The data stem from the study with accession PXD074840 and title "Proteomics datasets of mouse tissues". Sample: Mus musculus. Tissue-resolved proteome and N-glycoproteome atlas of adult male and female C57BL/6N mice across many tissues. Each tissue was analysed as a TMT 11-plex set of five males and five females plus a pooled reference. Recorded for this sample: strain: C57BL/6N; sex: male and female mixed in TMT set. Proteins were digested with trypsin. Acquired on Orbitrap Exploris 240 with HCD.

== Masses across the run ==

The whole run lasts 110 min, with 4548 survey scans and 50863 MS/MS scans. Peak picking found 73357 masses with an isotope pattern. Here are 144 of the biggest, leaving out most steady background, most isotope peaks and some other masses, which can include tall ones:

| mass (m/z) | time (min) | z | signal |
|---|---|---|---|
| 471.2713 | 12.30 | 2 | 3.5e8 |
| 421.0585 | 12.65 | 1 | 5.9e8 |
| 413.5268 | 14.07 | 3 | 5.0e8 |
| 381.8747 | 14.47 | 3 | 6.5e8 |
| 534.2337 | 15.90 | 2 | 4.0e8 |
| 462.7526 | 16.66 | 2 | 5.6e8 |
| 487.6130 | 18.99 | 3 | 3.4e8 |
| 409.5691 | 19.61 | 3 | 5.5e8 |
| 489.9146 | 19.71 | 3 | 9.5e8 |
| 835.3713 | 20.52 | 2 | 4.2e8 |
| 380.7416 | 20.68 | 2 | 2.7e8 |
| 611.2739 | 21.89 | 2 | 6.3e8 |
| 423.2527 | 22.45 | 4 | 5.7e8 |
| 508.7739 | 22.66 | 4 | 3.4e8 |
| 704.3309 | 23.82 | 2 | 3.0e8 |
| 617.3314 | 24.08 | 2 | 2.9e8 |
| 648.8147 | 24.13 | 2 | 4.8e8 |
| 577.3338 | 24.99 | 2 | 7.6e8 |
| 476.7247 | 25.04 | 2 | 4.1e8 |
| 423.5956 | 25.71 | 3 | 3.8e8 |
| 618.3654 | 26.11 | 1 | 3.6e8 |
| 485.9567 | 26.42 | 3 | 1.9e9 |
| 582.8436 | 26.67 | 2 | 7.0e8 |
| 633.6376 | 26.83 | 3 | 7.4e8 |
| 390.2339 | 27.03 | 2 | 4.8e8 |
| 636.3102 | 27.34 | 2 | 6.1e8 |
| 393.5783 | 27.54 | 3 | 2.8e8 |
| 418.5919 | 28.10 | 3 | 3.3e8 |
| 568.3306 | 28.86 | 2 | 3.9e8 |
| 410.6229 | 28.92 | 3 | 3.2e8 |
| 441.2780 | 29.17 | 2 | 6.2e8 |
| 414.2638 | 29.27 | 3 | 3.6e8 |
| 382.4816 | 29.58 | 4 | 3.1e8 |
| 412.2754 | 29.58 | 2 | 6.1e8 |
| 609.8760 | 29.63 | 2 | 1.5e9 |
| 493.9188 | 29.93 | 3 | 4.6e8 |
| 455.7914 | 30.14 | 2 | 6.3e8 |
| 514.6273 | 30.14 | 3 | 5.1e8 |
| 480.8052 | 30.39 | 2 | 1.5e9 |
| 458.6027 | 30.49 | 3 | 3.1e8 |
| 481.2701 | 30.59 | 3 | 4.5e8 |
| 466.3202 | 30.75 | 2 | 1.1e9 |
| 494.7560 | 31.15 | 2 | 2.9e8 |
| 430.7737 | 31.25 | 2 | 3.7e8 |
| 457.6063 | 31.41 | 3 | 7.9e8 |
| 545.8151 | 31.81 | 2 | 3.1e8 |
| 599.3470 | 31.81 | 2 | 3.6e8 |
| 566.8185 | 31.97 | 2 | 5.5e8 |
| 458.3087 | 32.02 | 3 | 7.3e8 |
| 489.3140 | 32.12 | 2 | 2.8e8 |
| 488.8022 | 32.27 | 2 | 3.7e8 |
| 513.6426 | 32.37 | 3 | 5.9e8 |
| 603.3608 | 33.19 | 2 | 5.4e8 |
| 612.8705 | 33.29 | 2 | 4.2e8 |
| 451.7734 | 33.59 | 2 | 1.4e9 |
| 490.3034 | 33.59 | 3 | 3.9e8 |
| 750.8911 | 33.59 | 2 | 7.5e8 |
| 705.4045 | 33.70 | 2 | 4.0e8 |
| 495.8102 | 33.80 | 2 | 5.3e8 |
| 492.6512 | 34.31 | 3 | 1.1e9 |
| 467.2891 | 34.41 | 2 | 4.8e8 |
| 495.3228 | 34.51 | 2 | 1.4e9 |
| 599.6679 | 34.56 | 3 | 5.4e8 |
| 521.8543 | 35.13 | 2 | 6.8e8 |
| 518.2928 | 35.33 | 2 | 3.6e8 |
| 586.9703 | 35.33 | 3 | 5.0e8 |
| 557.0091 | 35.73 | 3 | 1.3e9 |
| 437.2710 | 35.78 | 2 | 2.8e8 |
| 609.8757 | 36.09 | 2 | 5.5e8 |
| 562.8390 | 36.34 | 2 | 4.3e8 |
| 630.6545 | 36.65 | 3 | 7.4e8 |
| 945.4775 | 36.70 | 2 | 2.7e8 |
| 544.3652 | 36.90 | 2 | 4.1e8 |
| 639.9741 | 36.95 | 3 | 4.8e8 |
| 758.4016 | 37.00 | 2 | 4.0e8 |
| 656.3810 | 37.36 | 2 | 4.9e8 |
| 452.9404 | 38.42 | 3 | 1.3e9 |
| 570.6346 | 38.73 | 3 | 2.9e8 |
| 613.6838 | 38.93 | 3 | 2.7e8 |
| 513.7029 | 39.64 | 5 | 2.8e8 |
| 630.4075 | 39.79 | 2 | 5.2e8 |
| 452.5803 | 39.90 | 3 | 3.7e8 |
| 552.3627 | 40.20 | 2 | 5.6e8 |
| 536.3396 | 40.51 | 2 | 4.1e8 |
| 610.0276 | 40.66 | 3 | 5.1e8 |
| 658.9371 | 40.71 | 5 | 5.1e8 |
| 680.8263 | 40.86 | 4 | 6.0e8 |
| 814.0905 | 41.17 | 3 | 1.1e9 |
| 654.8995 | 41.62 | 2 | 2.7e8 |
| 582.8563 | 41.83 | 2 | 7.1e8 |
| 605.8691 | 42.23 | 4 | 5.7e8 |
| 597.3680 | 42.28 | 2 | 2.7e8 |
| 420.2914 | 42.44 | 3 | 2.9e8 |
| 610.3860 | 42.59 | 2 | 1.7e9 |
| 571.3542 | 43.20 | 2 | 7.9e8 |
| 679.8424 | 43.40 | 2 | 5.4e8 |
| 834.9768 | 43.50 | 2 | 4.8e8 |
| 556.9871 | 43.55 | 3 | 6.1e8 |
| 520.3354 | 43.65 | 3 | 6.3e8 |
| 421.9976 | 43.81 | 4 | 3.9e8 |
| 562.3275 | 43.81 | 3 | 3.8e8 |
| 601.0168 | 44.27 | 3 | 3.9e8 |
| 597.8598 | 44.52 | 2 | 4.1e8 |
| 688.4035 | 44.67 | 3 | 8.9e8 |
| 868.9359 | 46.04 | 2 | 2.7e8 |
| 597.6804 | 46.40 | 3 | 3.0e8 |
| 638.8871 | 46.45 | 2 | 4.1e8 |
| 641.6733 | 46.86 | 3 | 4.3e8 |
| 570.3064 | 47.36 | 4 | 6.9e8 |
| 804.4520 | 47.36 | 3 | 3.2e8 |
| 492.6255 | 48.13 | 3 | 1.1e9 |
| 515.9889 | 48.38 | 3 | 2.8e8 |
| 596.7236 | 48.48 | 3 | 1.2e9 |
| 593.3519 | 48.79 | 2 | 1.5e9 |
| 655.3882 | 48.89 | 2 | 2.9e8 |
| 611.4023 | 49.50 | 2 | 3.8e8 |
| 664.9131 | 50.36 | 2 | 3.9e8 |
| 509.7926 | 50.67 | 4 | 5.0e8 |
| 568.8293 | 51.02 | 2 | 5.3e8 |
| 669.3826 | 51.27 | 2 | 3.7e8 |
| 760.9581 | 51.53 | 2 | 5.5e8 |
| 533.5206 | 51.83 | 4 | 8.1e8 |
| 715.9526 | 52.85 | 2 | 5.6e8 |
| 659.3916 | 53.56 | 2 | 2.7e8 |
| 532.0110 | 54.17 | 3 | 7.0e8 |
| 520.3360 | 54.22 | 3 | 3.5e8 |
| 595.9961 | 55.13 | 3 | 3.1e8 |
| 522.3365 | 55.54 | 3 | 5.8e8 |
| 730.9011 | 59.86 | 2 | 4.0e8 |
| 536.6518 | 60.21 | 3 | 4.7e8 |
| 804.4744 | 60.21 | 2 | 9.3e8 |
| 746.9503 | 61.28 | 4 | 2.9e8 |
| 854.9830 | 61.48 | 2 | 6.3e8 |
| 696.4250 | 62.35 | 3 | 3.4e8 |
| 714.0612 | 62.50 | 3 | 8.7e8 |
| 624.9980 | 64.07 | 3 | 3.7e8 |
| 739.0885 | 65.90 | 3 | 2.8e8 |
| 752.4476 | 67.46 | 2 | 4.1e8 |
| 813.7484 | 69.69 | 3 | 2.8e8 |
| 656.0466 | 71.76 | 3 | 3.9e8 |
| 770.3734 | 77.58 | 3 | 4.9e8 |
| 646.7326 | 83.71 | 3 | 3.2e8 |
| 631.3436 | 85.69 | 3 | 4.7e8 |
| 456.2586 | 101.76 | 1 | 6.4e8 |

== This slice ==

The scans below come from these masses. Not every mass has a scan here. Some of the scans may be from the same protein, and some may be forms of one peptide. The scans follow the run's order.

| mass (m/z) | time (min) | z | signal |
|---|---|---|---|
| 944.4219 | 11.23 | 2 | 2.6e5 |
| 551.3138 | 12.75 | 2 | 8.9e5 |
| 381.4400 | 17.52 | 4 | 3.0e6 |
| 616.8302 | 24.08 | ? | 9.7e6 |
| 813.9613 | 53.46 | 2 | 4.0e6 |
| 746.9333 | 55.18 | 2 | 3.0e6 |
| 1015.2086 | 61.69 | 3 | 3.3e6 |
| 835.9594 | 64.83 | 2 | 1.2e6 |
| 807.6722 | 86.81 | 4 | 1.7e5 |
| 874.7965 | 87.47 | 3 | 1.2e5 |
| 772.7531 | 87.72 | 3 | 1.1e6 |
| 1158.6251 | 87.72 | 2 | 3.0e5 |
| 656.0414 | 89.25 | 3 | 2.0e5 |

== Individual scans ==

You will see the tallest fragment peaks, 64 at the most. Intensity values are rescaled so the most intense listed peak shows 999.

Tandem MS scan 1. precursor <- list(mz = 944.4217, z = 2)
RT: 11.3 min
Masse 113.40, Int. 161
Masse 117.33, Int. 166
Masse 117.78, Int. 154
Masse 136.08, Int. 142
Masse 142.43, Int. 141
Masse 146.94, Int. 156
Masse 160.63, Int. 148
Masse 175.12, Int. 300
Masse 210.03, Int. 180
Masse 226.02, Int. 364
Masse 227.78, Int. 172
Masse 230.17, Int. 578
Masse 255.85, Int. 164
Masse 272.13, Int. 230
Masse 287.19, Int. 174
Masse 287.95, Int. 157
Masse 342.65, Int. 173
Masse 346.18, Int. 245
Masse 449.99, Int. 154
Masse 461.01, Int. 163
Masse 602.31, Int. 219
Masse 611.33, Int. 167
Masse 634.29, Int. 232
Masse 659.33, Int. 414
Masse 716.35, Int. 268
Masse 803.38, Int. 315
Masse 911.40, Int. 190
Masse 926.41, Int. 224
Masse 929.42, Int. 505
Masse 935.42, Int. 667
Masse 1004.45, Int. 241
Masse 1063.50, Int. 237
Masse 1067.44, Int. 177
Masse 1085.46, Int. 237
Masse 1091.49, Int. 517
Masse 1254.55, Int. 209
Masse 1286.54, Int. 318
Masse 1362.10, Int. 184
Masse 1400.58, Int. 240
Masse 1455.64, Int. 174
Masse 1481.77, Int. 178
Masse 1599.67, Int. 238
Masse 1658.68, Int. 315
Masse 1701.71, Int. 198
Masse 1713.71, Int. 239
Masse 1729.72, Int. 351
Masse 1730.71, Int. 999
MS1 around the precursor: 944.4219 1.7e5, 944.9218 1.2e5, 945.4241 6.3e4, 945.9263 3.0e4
Hits:
* (+229.16)-GGSGGGGGSSGGSYGGSSGGGR - 99%
Protein: Keratin, type II cytoskeletal 1 (Krt1, P04104) (or a close relative)
Assignments: 175.12: y(1), 346.18: y(4), 634.29: y(8), 1085.46: y(13), 1286.54: y(16), 1400.58: y(18), 287.19: b(1), 602.31: b(6), 659.33: b(7), 716.35: b(8), 803.38: b(9), 1004.45: b(12), 1091.49: b(13), 1254.55: b(14), 1455.64: b(17), 1599.67: b(19), 1713.71: b(21), 272.13: y(3)-17, 1067.44: y(13)-18, 929.42: b(11)-18, 1063.50: a(13), 935.42: prec-18^2, 136.08: imm Y, 230.17: whole tag

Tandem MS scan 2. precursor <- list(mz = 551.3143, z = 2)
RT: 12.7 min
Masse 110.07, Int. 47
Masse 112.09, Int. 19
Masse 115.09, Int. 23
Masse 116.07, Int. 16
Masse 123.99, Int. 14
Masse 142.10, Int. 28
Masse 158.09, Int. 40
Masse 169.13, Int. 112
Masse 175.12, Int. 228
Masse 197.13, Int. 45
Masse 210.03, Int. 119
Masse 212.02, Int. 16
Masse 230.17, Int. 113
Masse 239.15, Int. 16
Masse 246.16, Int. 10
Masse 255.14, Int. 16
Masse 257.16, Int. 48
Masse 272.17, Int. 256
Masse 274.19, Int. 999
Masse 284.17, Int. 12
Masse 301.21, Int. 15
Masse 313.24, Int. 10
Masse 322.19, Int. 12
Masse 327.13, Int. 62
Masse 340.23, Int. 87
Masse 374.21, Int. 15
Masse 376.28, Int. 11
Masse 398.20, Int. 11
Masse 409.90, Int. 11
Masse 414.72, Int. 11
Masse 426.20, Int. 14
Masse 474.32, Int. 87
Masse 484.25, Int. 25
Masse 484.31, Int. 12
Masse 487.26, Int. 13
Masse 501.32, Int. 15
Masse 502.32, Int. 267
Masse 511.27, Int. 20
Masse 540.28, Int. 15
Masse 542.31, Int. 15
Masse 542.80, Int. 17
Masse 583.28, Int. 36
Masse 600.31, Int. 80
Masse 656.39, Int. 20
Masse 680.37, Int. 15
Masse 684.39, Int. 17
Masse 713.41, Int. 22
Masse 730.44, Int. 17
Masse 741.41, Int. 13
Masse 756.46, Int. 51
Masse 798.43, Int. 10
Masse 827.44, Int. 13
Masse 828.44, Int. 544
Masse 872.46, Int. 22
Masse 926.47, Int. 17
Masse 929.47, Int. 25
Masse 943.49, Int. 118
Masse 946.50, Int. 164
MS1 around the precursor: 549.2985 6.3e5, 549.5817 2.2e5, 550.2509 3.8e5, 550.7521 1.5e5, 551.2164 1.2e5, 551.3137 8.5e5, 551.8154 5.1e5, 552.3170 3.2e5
Hits:
* SGK(+229.16)PGGDVR - 98%
Protein: Succinyl-CoA:3-ketoacid coenzyme A transferase 1, mitochondrial (Oxct1, Q9D0K2)
Assignments: 175.12: y(1), 274.19: y(2), 600.31: y(6), 502.32: b(3), 656.39: b(5), 713.41: b(6), 828.44: b(7), 414.72: b(7)^2, 158.09: y(1)-17, 257.16: y(2)-17, 583.28: y(6)-17, 484.31: b(3)-18, 474.32: a(3), 542.31: prec-18^2, 542.80: prec-17^2, 327.13: int(PGGD), 426.20: int(PGGDV), 112.09: imm R-17, 230.17: whole tag

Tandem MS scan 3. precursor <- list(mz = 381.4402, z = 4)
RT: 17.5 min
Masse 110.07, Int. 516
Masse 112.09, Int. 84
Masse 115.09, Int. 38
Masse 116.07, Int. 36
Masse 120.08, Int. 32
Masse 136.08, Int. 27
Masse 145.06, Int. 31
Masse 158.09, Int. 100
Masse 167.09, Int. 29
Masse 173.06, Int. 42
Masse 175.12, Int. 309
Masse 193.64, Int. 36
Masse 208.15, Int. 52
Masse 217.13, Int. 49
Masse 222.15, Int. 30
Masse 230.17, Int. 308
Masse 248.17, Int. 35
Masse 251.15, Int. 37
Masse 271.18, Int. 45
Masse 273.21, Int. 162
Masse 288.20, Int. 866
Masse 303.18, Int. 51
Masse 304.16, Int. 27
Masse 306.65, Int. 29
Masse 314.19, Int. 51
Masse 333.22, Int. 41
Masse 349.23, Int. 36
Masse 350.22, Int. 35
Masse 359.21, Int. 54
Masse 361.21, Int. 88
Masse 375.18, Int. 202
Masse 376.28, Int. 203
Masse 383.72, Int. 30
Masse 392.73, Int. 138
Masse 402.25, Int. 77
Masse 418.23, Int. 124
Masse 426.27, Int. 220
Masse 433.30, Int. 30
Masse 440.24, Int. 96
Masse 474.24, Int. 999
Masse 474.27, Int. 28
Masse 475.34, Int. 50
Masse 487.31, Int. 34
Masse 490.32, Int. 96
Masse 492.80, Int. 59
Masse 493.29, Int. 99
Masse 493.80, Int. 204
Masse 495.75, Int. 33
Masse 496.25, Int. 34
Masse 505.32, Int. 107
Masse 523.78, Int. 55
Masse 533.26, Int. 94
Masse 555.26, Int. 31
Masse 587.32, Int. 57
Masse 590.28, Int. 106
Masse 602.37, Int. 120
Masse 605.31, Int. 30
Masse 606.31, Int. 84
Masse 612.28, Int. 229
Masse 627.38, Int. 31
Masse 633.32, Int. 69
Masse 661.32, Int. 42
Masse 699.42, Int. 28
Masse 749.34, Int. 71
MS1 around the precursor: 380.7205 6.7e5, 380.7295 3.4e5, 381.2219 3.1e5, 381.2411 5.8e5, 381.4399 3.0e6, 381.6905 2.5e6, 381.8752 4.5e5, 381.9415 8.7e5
Hits:
* (+229.16)-MGN(+0.98)GALHGDHQR - 99%
Protein: Complement C1q tumor necrosis factor-related protein 3 (C1qtnf3, Q9ES30)
Assignments: 175.12: y(1), 303.18: y(2), 440.24: y(3), 555.26: y(4), 612.28: y(5), 306.65: y(5)^2, 749.34: y(6), 375.18: y(6)^2, 495.75: y(9)^2, 361.21: b(1), 418.23: b(2), 533.26: b(3), 590.28: b(4), 661.32: b(5), 158.09: y(1)-17, 333.22: a(1), 633.32: a(5), 110.07: imm H, 112.09: imm R-17, 230.17: whole tag, 496.25: y(9)^2+i

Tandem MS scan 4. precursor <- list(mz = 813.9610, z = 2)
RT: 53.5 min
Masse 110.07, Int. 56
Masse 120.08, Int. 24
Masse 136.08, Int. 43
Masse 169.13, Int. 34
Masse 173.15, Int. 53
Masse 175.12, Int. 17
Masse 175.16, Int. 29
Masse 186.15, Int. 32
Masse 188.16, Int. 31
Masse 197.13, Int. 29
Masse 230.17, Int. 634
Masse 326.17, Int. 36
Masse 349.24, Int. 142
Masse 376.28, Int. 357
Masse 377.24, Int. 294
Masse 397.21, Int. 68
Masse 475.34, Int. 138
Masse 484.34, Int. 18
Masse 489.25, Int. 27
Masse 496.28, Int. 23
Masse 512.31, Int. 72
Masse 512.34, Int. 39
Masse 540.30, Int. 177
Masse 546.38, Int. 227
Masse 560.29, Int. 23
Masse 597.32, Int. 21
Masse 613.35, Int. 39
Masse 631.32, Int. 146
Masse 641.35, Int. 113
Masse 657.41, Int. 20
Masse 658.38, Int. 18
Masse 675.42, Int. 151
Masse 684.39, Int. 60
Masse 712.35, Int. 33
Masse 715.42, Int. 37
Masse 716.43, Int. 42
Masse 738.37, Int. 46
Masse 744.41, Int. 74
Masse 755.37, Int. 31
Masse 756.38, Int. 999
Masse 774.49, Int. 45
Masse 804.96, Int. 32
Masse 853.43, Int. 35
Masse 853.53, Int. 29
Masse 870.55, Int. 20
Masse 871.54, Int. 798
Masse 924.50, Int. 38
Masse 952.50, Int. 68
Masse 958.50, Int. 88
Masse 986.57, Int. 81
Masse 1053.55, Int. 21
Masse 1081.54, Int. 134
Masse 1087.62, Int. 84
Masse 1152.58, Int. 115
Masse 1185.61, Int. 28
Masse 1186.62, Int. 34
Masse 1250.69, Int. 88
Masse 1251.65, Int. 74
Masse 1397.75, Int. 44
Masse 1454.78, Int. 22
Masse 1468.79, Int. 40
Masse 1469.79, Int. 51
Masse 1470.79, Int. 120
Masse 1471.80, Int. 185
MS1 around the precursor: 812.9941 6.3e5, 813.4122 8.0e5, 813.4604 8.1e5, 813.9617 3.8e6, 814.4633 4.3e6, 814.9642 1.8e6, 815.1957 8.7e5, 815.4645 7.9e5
Hits:
* (+229.16)-FYTDPVEAVK(+229.16) - 99%
Protein: Succinyl-CoA:3-ketoacid coenzyme A transferase 1, mitochondrial (Oxct1, Q9D0K2)
Assignments: 376.28: y(1), 475.34: y(2), 546.38: y(3), 675.42: y(4), 774.49: y(5), 871.54: y(6), 986.57: y(7), 1087.62: y(8), 1250.69: y(9), 377.24: b(1), 540.30: b(2), 641.35: b(3), 756.38: b(4), 853.43: b(5), 952.50: b(6), 1081.54: b(7), 1152.58: b(8), 1251.65: b(9), 657.41: y(4)-18, 853.53: y(6)-18, 738.37: b(4)-18, 349.24: a(1), 512.31: a(2), 613.35: a(3), 924.50: a(6), 1053.55: a(7), 804.96: prec-18^2, 169.13: int(PV-28), 197.13: int(PV), 326.17: int(PVE), 397.21: int(PVEA), 496.28: int(PVEAV), 120.08: imm F, 136.08: imm Y, 230.17: whole tag

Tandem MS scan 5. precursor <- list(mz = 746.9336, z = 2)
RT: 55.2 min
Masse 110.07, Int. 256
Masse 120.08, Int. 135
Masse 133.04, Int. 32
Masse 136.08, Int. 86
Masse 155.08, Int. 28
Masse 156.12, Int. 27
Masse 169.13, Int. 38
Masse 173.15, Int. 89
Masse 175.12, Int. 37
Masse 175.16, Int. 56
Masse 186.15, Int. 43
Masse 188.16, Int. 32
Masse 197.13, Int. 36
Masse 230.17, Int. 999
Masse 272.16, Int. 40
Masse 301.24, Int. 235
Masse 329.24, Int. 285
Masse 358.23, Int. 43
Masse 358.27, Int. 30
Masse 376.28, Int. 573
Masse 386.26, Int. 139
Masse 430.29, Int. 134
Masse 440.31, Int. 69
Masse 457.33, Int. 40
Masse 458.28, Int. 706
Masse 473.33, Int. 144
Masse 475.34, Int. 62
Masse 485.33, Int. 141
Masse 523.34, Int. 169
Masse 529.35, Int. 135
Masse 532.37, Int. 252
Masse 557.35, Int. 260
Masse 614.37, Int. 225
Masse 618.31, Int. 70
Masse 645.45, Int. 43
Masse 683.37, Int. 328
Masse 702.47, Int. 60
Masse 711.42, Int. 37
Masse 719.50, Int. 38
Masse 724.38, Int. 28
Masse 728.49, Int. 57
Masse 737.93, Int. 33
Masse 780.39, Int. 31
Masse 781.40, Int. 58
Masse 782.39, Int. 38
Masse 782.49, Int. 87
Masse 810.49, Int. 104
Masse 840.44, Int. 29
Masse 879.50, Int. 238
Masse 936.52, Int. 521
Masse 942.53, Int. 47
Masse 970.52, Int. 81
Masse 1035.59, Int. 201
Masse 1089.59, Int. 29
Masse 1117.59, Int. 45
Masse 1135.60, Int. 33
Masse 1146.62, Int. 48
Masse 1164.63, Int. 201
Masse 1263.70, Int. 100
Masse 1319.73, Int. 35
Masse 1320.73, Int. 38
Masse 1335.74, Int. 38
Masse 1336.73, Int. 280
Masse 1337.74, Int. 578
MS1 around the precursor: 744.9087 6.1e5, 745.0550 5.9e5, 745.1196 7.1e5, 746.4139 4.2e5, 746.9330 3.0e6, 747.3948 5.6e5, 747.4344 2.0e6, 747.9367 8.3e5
Hits:
* (+229.16)-VEVGPVC(+57.02)FK(+229.16) - 99%
Protein: Collagen alpha-2(I) chain (Col1a2, Q01149)
Assignments: 376.28: y(1), 523.34: y(2), 683.37: y(3), 879.50: y(5), 936.52: y(6), 1035.59: y(7), 1164.63: y(8), 329.24: b(1), 458.28: b(2), 557.35: b(3), 614.37: b(4), 711.42: b(5), 810.49: b(6), 970.52: b(7), 1117.59: b(8), 358.27: y(1)-18, 1146.62: y(8)-18, 301.24: a(1), 430.29: a(2), 529.35: a(3), 782.49: a(6), 942.53: a(7), 1089.59: a(8), 737.93: prec-18^2, 155.08: int(GP), 169.13: int(PV-28), 197.13: int(PV), 120.08: imm F, 133.04: imm C(cam), 230.17: whole tag

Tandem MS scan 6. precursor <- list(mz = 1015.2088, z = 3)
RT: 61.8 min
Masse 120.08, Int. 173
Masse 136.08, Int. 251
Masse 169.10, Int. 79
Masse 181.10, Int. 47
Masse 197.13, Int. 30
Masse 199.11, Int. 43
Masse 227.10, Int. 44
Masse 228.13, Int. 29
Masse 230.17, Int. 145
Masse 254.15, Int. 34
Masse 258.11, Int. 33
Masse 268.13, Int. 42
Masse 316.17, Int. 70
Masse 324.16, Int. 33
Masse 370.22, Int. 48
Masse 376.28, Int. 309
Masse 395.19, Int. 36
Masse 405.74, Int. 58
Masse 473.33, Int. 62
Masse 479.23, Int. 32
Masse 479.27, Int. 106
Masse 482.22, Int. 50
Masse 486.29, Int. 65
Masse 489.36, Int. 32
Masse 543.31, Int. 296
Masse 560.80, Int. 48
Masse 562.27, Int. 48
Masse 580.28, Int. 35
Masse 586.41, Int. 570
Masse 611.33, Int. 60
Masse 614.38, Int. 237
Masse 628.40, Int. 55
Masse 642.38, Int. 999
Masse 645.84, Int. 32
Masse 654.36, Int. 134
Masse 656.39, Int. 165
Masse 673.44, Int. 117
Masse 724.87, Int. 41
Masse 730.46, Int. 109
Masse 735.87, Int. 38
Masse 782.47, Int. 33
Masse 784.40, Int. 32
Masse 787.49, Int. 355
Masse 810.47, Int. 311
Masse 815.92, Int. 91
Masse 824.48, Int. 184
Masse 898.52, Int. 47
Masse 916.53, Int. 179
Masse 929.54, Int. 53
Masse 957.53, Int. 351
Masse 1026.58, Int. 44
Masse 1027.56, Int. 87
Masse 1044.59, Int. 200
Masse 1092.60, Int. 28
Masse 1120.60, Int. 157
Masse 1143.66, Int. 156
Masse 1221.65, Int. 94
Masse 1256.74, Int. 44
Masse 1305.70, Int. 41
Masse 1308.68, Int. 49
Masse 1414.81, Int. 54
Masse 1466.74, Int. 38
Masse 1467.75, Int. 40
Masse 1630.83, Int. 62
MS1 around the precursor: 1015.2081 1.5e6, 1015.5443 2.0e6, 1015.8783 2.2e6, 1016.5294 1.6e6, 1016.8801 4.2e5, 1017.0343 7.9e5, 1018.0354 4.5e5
Hits:
* (+229.16)-AGGAGVPAFYTSTGYGTLVQEGGSPIK(+229.16) - 99%
Protein: Succinyl-CoA:3-ketoacid coenzyme A transferase 1, mitochondrial (Oxct1, Q9D0K2)
Assignments: 376.28: y(1), 489.36: y(2), 586.41: y(3), 673.44: y(4), 730.46: y(5), 787.49: y(6), 916.53: y(7), 1044.59: y(8), 1143.66: y(9), 1256.74: y(10), 1414.81: y(12), 486.29: b(4), 543.31: b(5), 642.38: b(6), 810.47: b(8), 957.53: b(9), 1120.60: b(10), 1221.65: b(11), 1308.68: b(12), 1466.74: b(14), 898.52: y(7)-18, 1026.58: y(8)-18, 1027.56: y(8)-17, 614.38: a(6), 782.47: a(8), 929.54: a(9), 1092.60: a(10), 169.10: int(PA), 197.13: int(VP), 228.13: int(VQ), 254.15: int(GVP), 258.11: int(QE), 316.17: int(PAF), 479.23: int(PAFY), 580.28: int(PAFYT), 120.08: imm F, 136.08: imm Y, 230.17: whole tag, 1467.75: b(14)+i

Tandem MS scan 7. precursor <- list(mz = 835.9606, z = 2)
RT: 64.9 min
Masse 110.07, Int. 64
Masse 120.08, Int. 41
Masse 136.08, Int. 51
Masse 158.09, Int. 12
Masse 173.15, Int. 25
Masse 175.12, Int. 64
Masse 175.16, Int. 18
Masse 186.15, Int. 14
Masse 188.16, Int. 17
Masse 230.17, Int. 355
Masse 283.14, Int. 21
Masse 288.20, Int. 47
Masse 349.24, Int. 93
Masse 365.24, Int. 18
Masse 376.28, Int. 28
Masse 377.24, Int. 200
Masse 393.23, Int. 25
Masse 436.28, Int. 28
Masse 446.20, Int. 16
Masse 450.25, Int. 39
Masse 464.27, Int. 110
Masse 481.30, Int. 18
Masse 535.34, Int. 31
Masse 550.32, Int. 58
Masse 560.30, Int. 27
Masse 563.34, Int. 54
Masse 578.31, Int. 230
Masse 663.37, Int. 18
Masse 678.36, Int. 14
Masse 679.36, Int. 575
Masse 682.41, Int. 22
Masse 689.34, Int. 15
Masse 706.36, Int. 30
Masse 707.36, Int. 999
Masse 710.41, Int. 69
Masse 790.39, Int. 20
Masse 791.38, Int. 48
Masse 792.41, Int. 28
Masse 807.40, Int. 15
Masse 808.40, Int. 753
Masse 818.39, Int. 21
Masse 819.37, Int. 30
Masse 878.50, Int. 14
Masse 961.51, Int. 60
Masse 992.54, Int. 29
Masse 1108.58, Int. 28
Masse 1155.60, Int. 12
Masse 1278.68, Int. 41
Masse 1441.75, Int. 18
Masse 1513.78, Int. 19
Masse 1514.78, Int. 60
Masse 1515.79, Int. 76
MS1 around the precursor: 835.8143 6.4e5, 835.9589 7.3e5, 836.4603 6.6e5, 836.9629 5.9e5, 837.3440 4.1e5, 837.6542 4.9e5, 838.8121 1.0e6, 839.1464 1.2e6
Hits:
* (+229.16)-YGLFPANYVELR - 90%
Protein: Src substrate cortactin (Cttn, Q60598)
Assignments: 175.12: y(1), 288.20: y(2), 961.51: y(8), 1108.58: y(9), 1278.68: y(11), 393.23: b(1), 450.25: b(2), 563.34: b(3), 710.41: b(4), 878.50: b(6), 992.54: b(7), 1155.60: b(8), 158.09: y(1)-17, 365.24: a(1), 535.34: a(3), 682.41: a(4), 120.08: imm F, 136.08: imm Y, 230.17: whole tag

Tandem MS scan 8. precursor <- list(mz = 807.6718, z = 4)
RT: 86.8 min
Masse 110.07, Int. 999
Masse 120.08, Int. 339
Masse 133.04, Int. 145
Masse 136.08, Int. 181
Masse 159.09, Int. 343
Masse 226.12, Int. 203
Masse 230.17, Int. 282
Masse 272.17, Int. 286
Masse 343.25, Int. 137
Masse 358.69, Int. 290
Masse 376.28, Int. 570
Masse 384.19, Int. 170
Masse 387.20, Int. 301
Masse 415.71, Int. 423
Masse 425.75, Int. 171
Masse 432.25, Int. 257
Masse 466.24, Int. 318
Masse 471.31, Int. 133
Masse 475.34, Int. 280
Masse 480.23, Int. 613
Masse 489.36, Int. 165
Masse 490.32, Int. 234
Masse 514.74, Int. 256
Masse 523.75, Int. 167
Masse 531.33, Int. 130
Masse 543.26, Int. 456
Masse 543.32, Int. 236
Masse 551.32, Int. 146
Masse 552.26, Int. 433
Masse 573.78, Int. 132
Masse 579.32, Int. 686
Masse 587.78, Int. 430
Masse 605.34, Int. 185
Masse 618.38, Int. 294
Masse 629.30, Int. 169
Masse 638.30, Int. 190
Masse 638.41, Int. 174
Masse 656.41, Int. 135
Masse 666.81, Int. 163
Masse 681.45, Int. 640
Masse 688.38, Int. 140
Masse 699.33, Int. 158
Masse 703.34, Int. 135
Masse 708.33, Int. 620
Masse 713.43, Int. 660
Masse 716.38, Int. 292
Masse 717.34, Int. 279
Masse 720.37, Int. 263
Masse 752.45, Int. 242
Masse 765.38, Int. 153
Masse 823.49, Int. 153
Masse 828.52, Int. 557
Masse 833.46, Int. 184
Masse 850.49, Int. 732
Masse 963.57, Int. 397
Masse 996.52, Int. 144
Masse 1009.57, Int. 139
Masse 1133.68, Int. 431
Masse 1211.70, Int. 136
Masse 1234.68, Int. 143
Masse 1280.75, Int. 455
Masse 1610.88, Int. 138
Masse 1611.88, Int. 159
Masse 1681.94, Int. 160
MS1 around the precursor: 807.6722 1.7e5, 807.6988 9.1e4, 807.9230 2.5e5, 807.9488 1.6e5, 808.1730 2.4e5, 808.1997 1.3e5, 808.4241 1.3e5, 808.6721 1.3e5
Hits:
* (+229.16)-AMFHGGESGATGTIAGC(+57.02)LFGLLHGLATVPR - 99%
Protein: Inactive ADP-ribosyltransferase ARH2 (Adprhl1, Q8BGK2)
Assignments: 272.17: y(2), 543.32: y(5), 656.41: y(6), 713.43: y(7), 850.49: y(8), 425.75: y(8)^2, 963.57: y(9), 1133.68: y(11), 1280.75: y(12), 1610.88: y(15), 432.25: b(2), 579.32: b(3), 716.38: b(4), 358.69: b(4)^2, 387.20: b(5)^2, 415.71: b(6)^2, 480.23: b(7)^2, 523.75: b(8)^2, 552.26: b(9)^2, 587.78: b(10)^2, 638.30: b(11)^2, 666.81: b(12)^2, 717.34: b(13)^2, 833.46: y(8)-17, 514.74: b(8)-18^2, 543.26: b(9)-18^2, 629.30: b(11)-18^2, 708.33: b(13)-18^2, 551.32: a(3), 688.38: a(4), 110.07: imm H, 120.08: imm F, 133.04: imm C(cam), 230.17: whole tag, 1611.88: y(15)+i

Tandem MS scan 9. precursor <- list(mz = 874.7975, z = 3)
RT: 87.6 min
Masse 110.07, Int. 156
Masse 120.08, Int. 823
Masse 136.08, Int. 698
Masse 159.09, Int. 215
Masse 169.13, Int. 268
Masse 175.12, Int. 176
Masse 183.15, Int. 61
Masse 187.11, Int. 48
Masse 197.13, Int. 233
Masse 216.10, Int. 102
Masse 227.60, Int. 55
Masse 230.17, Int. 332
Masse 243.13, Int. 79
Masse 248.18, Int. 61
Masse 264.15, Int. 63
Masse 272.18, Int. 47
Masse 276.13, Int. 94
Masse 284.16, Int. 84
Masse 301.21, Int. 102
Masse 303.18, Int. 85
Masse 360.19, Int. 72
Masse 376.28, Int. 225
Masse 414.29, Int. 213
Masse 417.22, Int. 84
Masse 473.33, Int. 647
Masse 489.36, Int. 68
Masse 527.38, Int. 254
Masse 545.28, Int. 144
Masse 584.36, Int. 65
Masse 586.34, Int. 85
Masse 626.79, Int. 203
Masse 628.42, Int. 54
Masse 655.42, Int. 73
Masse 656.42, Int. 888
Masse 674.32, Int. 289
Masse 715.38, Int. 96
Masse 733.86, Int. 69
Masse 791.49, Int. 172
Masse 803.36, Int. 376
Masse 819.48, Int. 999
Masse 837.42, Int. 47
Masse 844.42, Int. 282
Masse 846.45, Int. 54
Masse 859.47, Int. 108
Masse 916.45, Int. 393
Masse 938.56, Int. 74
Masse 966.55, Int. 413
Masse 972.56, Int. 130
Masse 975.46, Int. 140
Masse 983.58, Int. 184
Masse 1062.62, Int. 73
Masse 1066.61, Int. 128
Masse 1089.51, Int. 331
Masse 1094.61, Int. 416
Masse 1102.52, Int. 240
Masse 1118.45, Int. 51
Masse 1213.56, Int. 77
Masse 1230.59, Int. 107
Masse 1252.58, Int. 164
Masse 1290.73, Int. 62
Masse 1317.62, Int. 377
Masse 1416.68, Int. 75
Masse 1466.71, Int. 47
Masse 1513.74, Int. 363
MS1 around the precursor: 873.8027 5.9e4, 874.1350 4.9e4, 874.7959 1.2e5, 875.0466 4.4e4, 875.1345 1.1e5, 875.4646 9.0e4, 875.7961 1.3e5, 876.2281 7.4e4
Hits:
* (+229.16)-DLQEEMNYITAIIEEQPK(+229.16) - 99%
Protein: Protein farnesyltransferase/geranylgeranyltransferase type-1 subunit alpha (Fnta, Q61239)
Assignments: 376.28: y(1), 473.33: y(2), 859.47: y(5), 972.56: y(6), 586.34: b(3), 715.38: b(4), 844.42: b(5), 975.46: b(6), 1089.51: b(7), 1252.58: b(8), 1466.71: b(10), 584.36: y(3)-17, 136.08: imm Y, 230.17: whole tag

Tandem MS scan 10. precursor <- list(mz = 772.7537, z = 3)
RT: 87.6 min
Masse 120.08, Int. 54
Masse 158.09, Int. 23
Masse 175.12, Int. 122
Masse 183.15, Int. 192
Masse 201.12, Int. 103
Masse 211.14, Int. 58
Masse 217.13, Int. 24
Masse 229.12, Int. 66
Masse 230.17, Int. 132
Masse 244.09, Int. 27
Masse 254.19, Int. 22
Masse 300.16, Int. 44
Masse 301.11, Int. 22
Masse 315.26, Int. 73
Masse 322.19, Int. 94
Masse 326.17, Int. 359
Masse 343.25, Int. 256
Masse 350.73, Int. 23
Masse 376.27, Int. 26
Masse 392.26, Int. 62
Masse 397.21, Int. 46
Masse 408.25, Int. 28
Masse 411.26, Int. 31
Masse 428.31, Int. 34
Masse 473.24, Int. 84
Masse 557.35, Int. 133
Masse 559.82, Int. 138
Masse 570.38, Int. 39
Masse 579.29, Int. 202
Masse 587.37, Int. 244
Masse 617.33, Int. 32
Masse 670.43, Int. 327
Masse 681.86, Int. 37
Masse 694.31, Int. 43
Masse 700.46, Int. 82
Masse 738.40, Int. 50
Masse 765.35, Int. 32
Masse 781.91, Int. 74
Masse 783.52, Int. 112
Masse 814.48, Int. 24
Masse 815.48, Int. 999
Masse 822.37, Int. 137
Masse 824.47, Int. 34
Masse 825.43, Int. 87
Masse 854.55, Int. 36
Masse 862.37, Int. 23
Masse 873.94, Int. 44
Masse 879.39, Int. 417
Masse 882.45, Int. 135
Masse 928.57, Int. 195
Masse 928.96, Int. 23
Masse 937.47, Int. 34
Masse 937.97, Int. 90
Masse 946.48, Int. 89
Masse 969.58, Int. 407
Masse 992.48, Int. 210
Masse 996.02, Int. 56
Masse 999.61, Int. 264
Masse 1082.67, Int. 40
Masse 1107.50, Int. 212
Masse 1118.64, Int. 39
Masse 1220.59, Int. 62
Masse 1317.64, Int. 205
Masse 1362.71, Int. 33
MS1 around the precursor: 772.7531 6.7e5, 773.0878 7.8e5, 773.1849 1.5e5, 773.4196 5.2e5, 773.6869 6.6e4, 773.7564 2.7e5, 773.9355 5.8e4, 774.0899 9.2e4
Hits:
* (+229.16)-LPFLDIAPLDIGGADQEFR - 99%
Protein: Collagen alpha-2(I) chain (Col1a2, Q01149)
Assignments: 175.12: y(1), 322.19: y(2), 579.29: y(4), 694.31: y(5), 765.35: y(6), 822.37: y(7), 879.39: y(8), 992.48: y(9), 1107.50: y(10), 1220.59: y(11), 1317.64: y(12), 343.25: b(1), 587.37: b(3), 700.46: b(4), 815.48: b(5), 928.57: b(6), 999.61: b(7), 158.09: y(1)-17, 862.37: y(8)-17, 315.26: a(1), 183.15: int(PL-28), 201.12: int(LD-28), 211.14: int(PL), 229.12: int(LD), 244.09: int(DQ), 300.16: int(DIA), 301.11: int(GGAD), 326.17: int(PLD), 397.21: int(DIAP), 473.24: int(PFLD), 120.08: imm F, 230.17: whole tag

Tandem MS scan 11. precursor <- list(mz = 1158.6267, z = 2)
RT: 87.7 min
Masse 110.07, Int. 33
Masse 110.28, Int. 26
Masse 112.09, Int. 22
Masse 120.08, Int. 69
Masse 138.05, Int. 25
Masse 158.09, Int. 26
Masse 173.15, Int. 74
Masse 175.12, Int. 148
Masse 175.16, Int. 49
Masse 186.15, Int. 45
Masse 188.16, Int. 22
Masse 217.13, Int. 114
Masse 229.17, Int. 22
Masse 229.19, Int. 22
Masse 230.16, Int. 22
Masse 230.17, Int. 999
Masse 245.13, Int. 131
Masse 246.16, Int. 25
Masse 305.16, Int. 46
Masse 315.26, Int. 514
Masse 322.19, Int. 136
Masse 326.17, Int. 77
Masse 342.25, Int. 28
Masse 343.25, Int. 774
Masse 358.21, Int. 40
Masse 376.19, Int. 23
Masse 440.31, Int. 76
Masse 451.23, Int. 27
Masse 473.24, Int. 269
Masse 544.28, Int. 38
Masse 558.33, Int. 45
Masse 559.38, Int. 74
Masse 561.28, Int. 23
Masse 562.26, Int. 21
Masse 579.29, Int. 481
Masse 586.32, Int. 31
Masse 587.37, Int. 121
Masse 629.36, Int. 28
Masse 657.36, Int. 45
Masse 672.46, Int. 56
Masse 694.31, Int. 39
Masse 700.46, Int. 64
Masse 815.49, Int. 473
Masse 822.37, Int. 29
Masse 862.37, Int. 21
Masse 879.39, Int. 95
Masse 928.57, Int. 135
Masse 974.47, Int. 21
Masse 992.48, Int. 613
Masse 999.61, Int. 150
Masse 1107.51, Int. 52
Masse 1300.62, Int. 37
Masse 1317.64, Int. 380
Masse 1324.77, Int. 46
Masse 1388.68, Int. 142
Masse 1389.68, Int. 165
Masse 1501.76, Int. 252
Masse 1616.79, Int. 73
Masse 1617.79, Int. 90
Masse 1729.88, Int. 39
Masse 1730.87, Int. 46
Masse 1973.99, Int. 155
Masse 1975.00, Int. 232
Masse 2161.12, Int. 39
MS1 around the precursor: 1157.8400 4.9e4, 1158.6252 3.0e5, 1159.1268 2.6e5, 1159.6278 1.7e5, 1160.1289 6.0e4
The same neutral mass as scan 10, in a different charge state and at about the same time. The peaks in common include that scan's y(2), y(4), y(5), y(7), y(8), y(9), y(10) and y(12).
Hits:
* (+229.16)-LPFLDIAPLDIGGADQEFR - 99%
Protein: Collagen alpha-2(I) chain (Col1a2, Q01149)
Assignments: 175.12: y(1), 322.19: y(2), 451.23: y(3), 579.29: y(4), 694.31: y(5), 822.37: y(7), 879.39: y(8), 992.48: y(9), 1107.51: y(10), 1317.64: y(12), 1388.68: y(13), 1501.76: y(14), 1616.79: y(15), 1729.88: y(16), 1973.99: y(18), 343.25: b(1), 440.31: b(2), 587.37: b(3), 700.46: b(4), 815.49: b(5), 928.57: b(6), 999.61: b(7), 1324.77: b(10), 158.09: y(1)-17, 305.16: y(2)-17, 561.28: y(4)-18, 562.26: y(4)-17, 862.37: y(8)-17, 974.47: y(9)-18, 1300.62: y(12)-17, 315.26: a(1), 559.38: a(3), 672.46: a(4), 217.13: int(PF-28), 245.13: int(PF), 326.17: int(PLD), 358.21: int(PFL), 376.19: int(FLD), 473.24: int(PFLD), 586.32: int(PFLDI), 657.36: int(PFLDIA), 112.09: imm R-17, 120.08: imm F, 230.17: whole tag, 1389.68: y(13)+i, 1617.79: y(15)+i, 1730.87: y(16)+i, 1975.00: y(18)+i

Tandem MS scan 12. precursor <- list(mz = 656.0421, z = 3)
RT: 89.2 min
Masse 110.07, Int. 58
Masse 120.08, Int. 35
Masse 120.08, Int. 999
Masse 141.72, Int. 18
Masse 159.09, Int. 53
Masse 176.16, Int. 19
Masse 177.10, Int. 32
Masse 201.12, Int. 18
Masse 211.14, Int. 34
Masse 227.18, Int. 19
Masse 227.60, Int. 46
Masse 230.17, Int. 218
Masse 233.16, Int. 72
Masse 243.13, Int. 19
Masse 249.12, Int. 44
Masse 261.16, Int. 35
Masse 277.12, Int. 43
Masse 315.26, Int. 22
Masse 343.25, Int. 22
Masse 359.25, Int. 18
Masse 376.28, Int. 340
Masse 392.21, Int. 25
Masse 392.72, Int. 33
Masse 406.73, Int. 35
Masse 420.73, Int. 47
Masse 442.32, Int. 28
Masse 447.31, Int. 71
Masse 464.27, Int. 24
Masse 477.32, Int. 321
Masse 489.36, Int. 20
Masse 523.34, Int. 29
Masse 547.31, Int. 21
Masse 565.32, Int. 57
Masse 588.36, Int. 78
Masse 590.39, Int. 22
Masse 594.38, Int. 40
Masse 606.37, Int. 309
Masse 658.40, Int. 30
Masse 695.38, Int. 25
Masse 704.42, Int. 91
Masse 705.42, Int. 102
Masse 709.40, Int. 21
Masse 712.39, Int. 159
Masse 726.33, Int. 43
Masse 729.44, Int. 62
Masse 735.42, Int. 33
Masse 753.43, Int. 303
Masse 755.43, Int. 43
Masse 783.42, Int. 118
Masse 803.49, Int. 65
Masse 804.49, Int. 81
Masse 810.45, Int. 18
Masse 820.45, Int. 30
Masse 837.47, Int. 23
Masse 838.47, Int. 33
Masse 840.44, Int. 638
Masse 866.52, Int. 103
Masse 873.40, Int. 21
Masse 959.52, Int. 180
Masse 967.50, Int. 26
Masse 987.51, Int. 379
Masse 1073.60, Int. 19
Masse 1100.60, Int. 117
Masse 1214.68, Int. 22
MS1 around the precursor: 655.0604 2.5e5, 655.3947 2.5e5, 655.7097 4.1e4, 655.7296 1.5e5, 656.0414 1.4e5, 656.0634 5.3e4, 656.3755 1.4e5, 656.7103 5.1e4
Hits:
* (+229.16)-FSTFAGFLLFETK(+229.16) - 99%
Protein: Complement C1q tumor necrosis factor-related protein 3 (C1qtnf3, Q9ES30)
Assignments: 376.28: y(1), 477.32: y(2), 606.37: y(3), 753.43: y(4), 866.52: y(5), 464.27: b(2), 565.32: b(3), 712.39: b(4), 783.42: b(5), 840.44: b(6), 987.51: b(7), 1100.60: b(8), 359.25: y(1)-17, 588.36: y(3)-18, 735.42: y(4)-18, 547.31: b(3)-18, 755.43: a(5), 959.52: a(7), 227.18: int(LL), 233.16: int(FL-28), 249.12: int(TF), 261.16: int(FL), 277.12: int(FE), 120.08: imm F, 230.17: whole tag

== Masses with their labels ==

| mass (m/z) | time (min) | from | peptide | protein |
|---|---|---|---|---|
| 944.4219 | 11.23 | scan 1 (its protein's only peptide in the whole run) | (+229.16)-GGSGGGGGSSGGSYGGSSGGGR | Krt1 (or a close relative) (rests on one peptide) |
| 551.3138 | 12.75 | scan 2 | SGK(+229.16)PGGDVR | Oxct1 |
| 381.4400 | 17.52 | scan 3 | (+229.16)-MGN(+0.98)GALHGDHQR | C1qtnf3 |
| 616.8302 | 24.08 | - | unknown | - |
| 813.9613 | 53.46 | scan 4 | (+229.16)-FYTDPVEAVK(+229.16) | Oxct1 |
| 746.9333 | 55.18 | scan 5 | (+229.16)-VEVGPVC(+57.02)FK(+229.16) | Col1a2 |
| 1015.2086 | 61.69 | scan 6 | (+229.16)-AGGAGVPAFYTSTGYGTLVQEGGSPIK(+229.16) | Oxct1 |
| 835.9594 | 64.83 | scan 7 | (+229.16)-YGLFPANYVELR | Cttn |
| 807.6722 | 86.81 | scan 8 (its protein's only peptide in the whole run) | (+229.16)-AMFHGGESGATGTIAGC(+57.02)LFGLLHGLATVPR | Adprhl1 (rests on one peptide) |
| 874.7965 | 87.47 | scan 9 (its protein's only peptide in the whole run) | (+229.16)-DLQEEMNYITAIIEEQPK(+229.16) | Fnta (rests on one peptide) |
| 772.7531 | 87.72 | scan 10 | (+229.16)-LPFLDIAPLDIGGADQEFR | Col1a2 |
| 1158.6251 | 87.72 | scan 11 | (+229.16)-LPFLDIAPLDIGGADQEFR | Col1a2 |
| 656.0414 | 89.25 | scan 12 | (+229.16)-FSTFAGFLLFETK(+229.16) | C1qtnf3 |

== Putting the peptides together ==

- Scans 2, 4 and 6: 3 peptides of Succinyl-CoA:3-ketoacid coenzyme A transferase 1, mitochondrial (Oxct1, Q9D0K2). These scans cover residues 42-51, 147-173 and 294-302 of its 520 residues.
- Scans 3 and 12: 2 peptides of Complement C1q tumor necrosis factor-related protein 3 (C1qtnf3, Q9ES30). These scans cover residues 222-246 of its 246 residues.
- Scans 5, 10 and 11: 2 peptides of Collagen alpha-2(I) chain (Col1a2, Q01149). These scans cover residues 1345-1372 of its 1372 residues.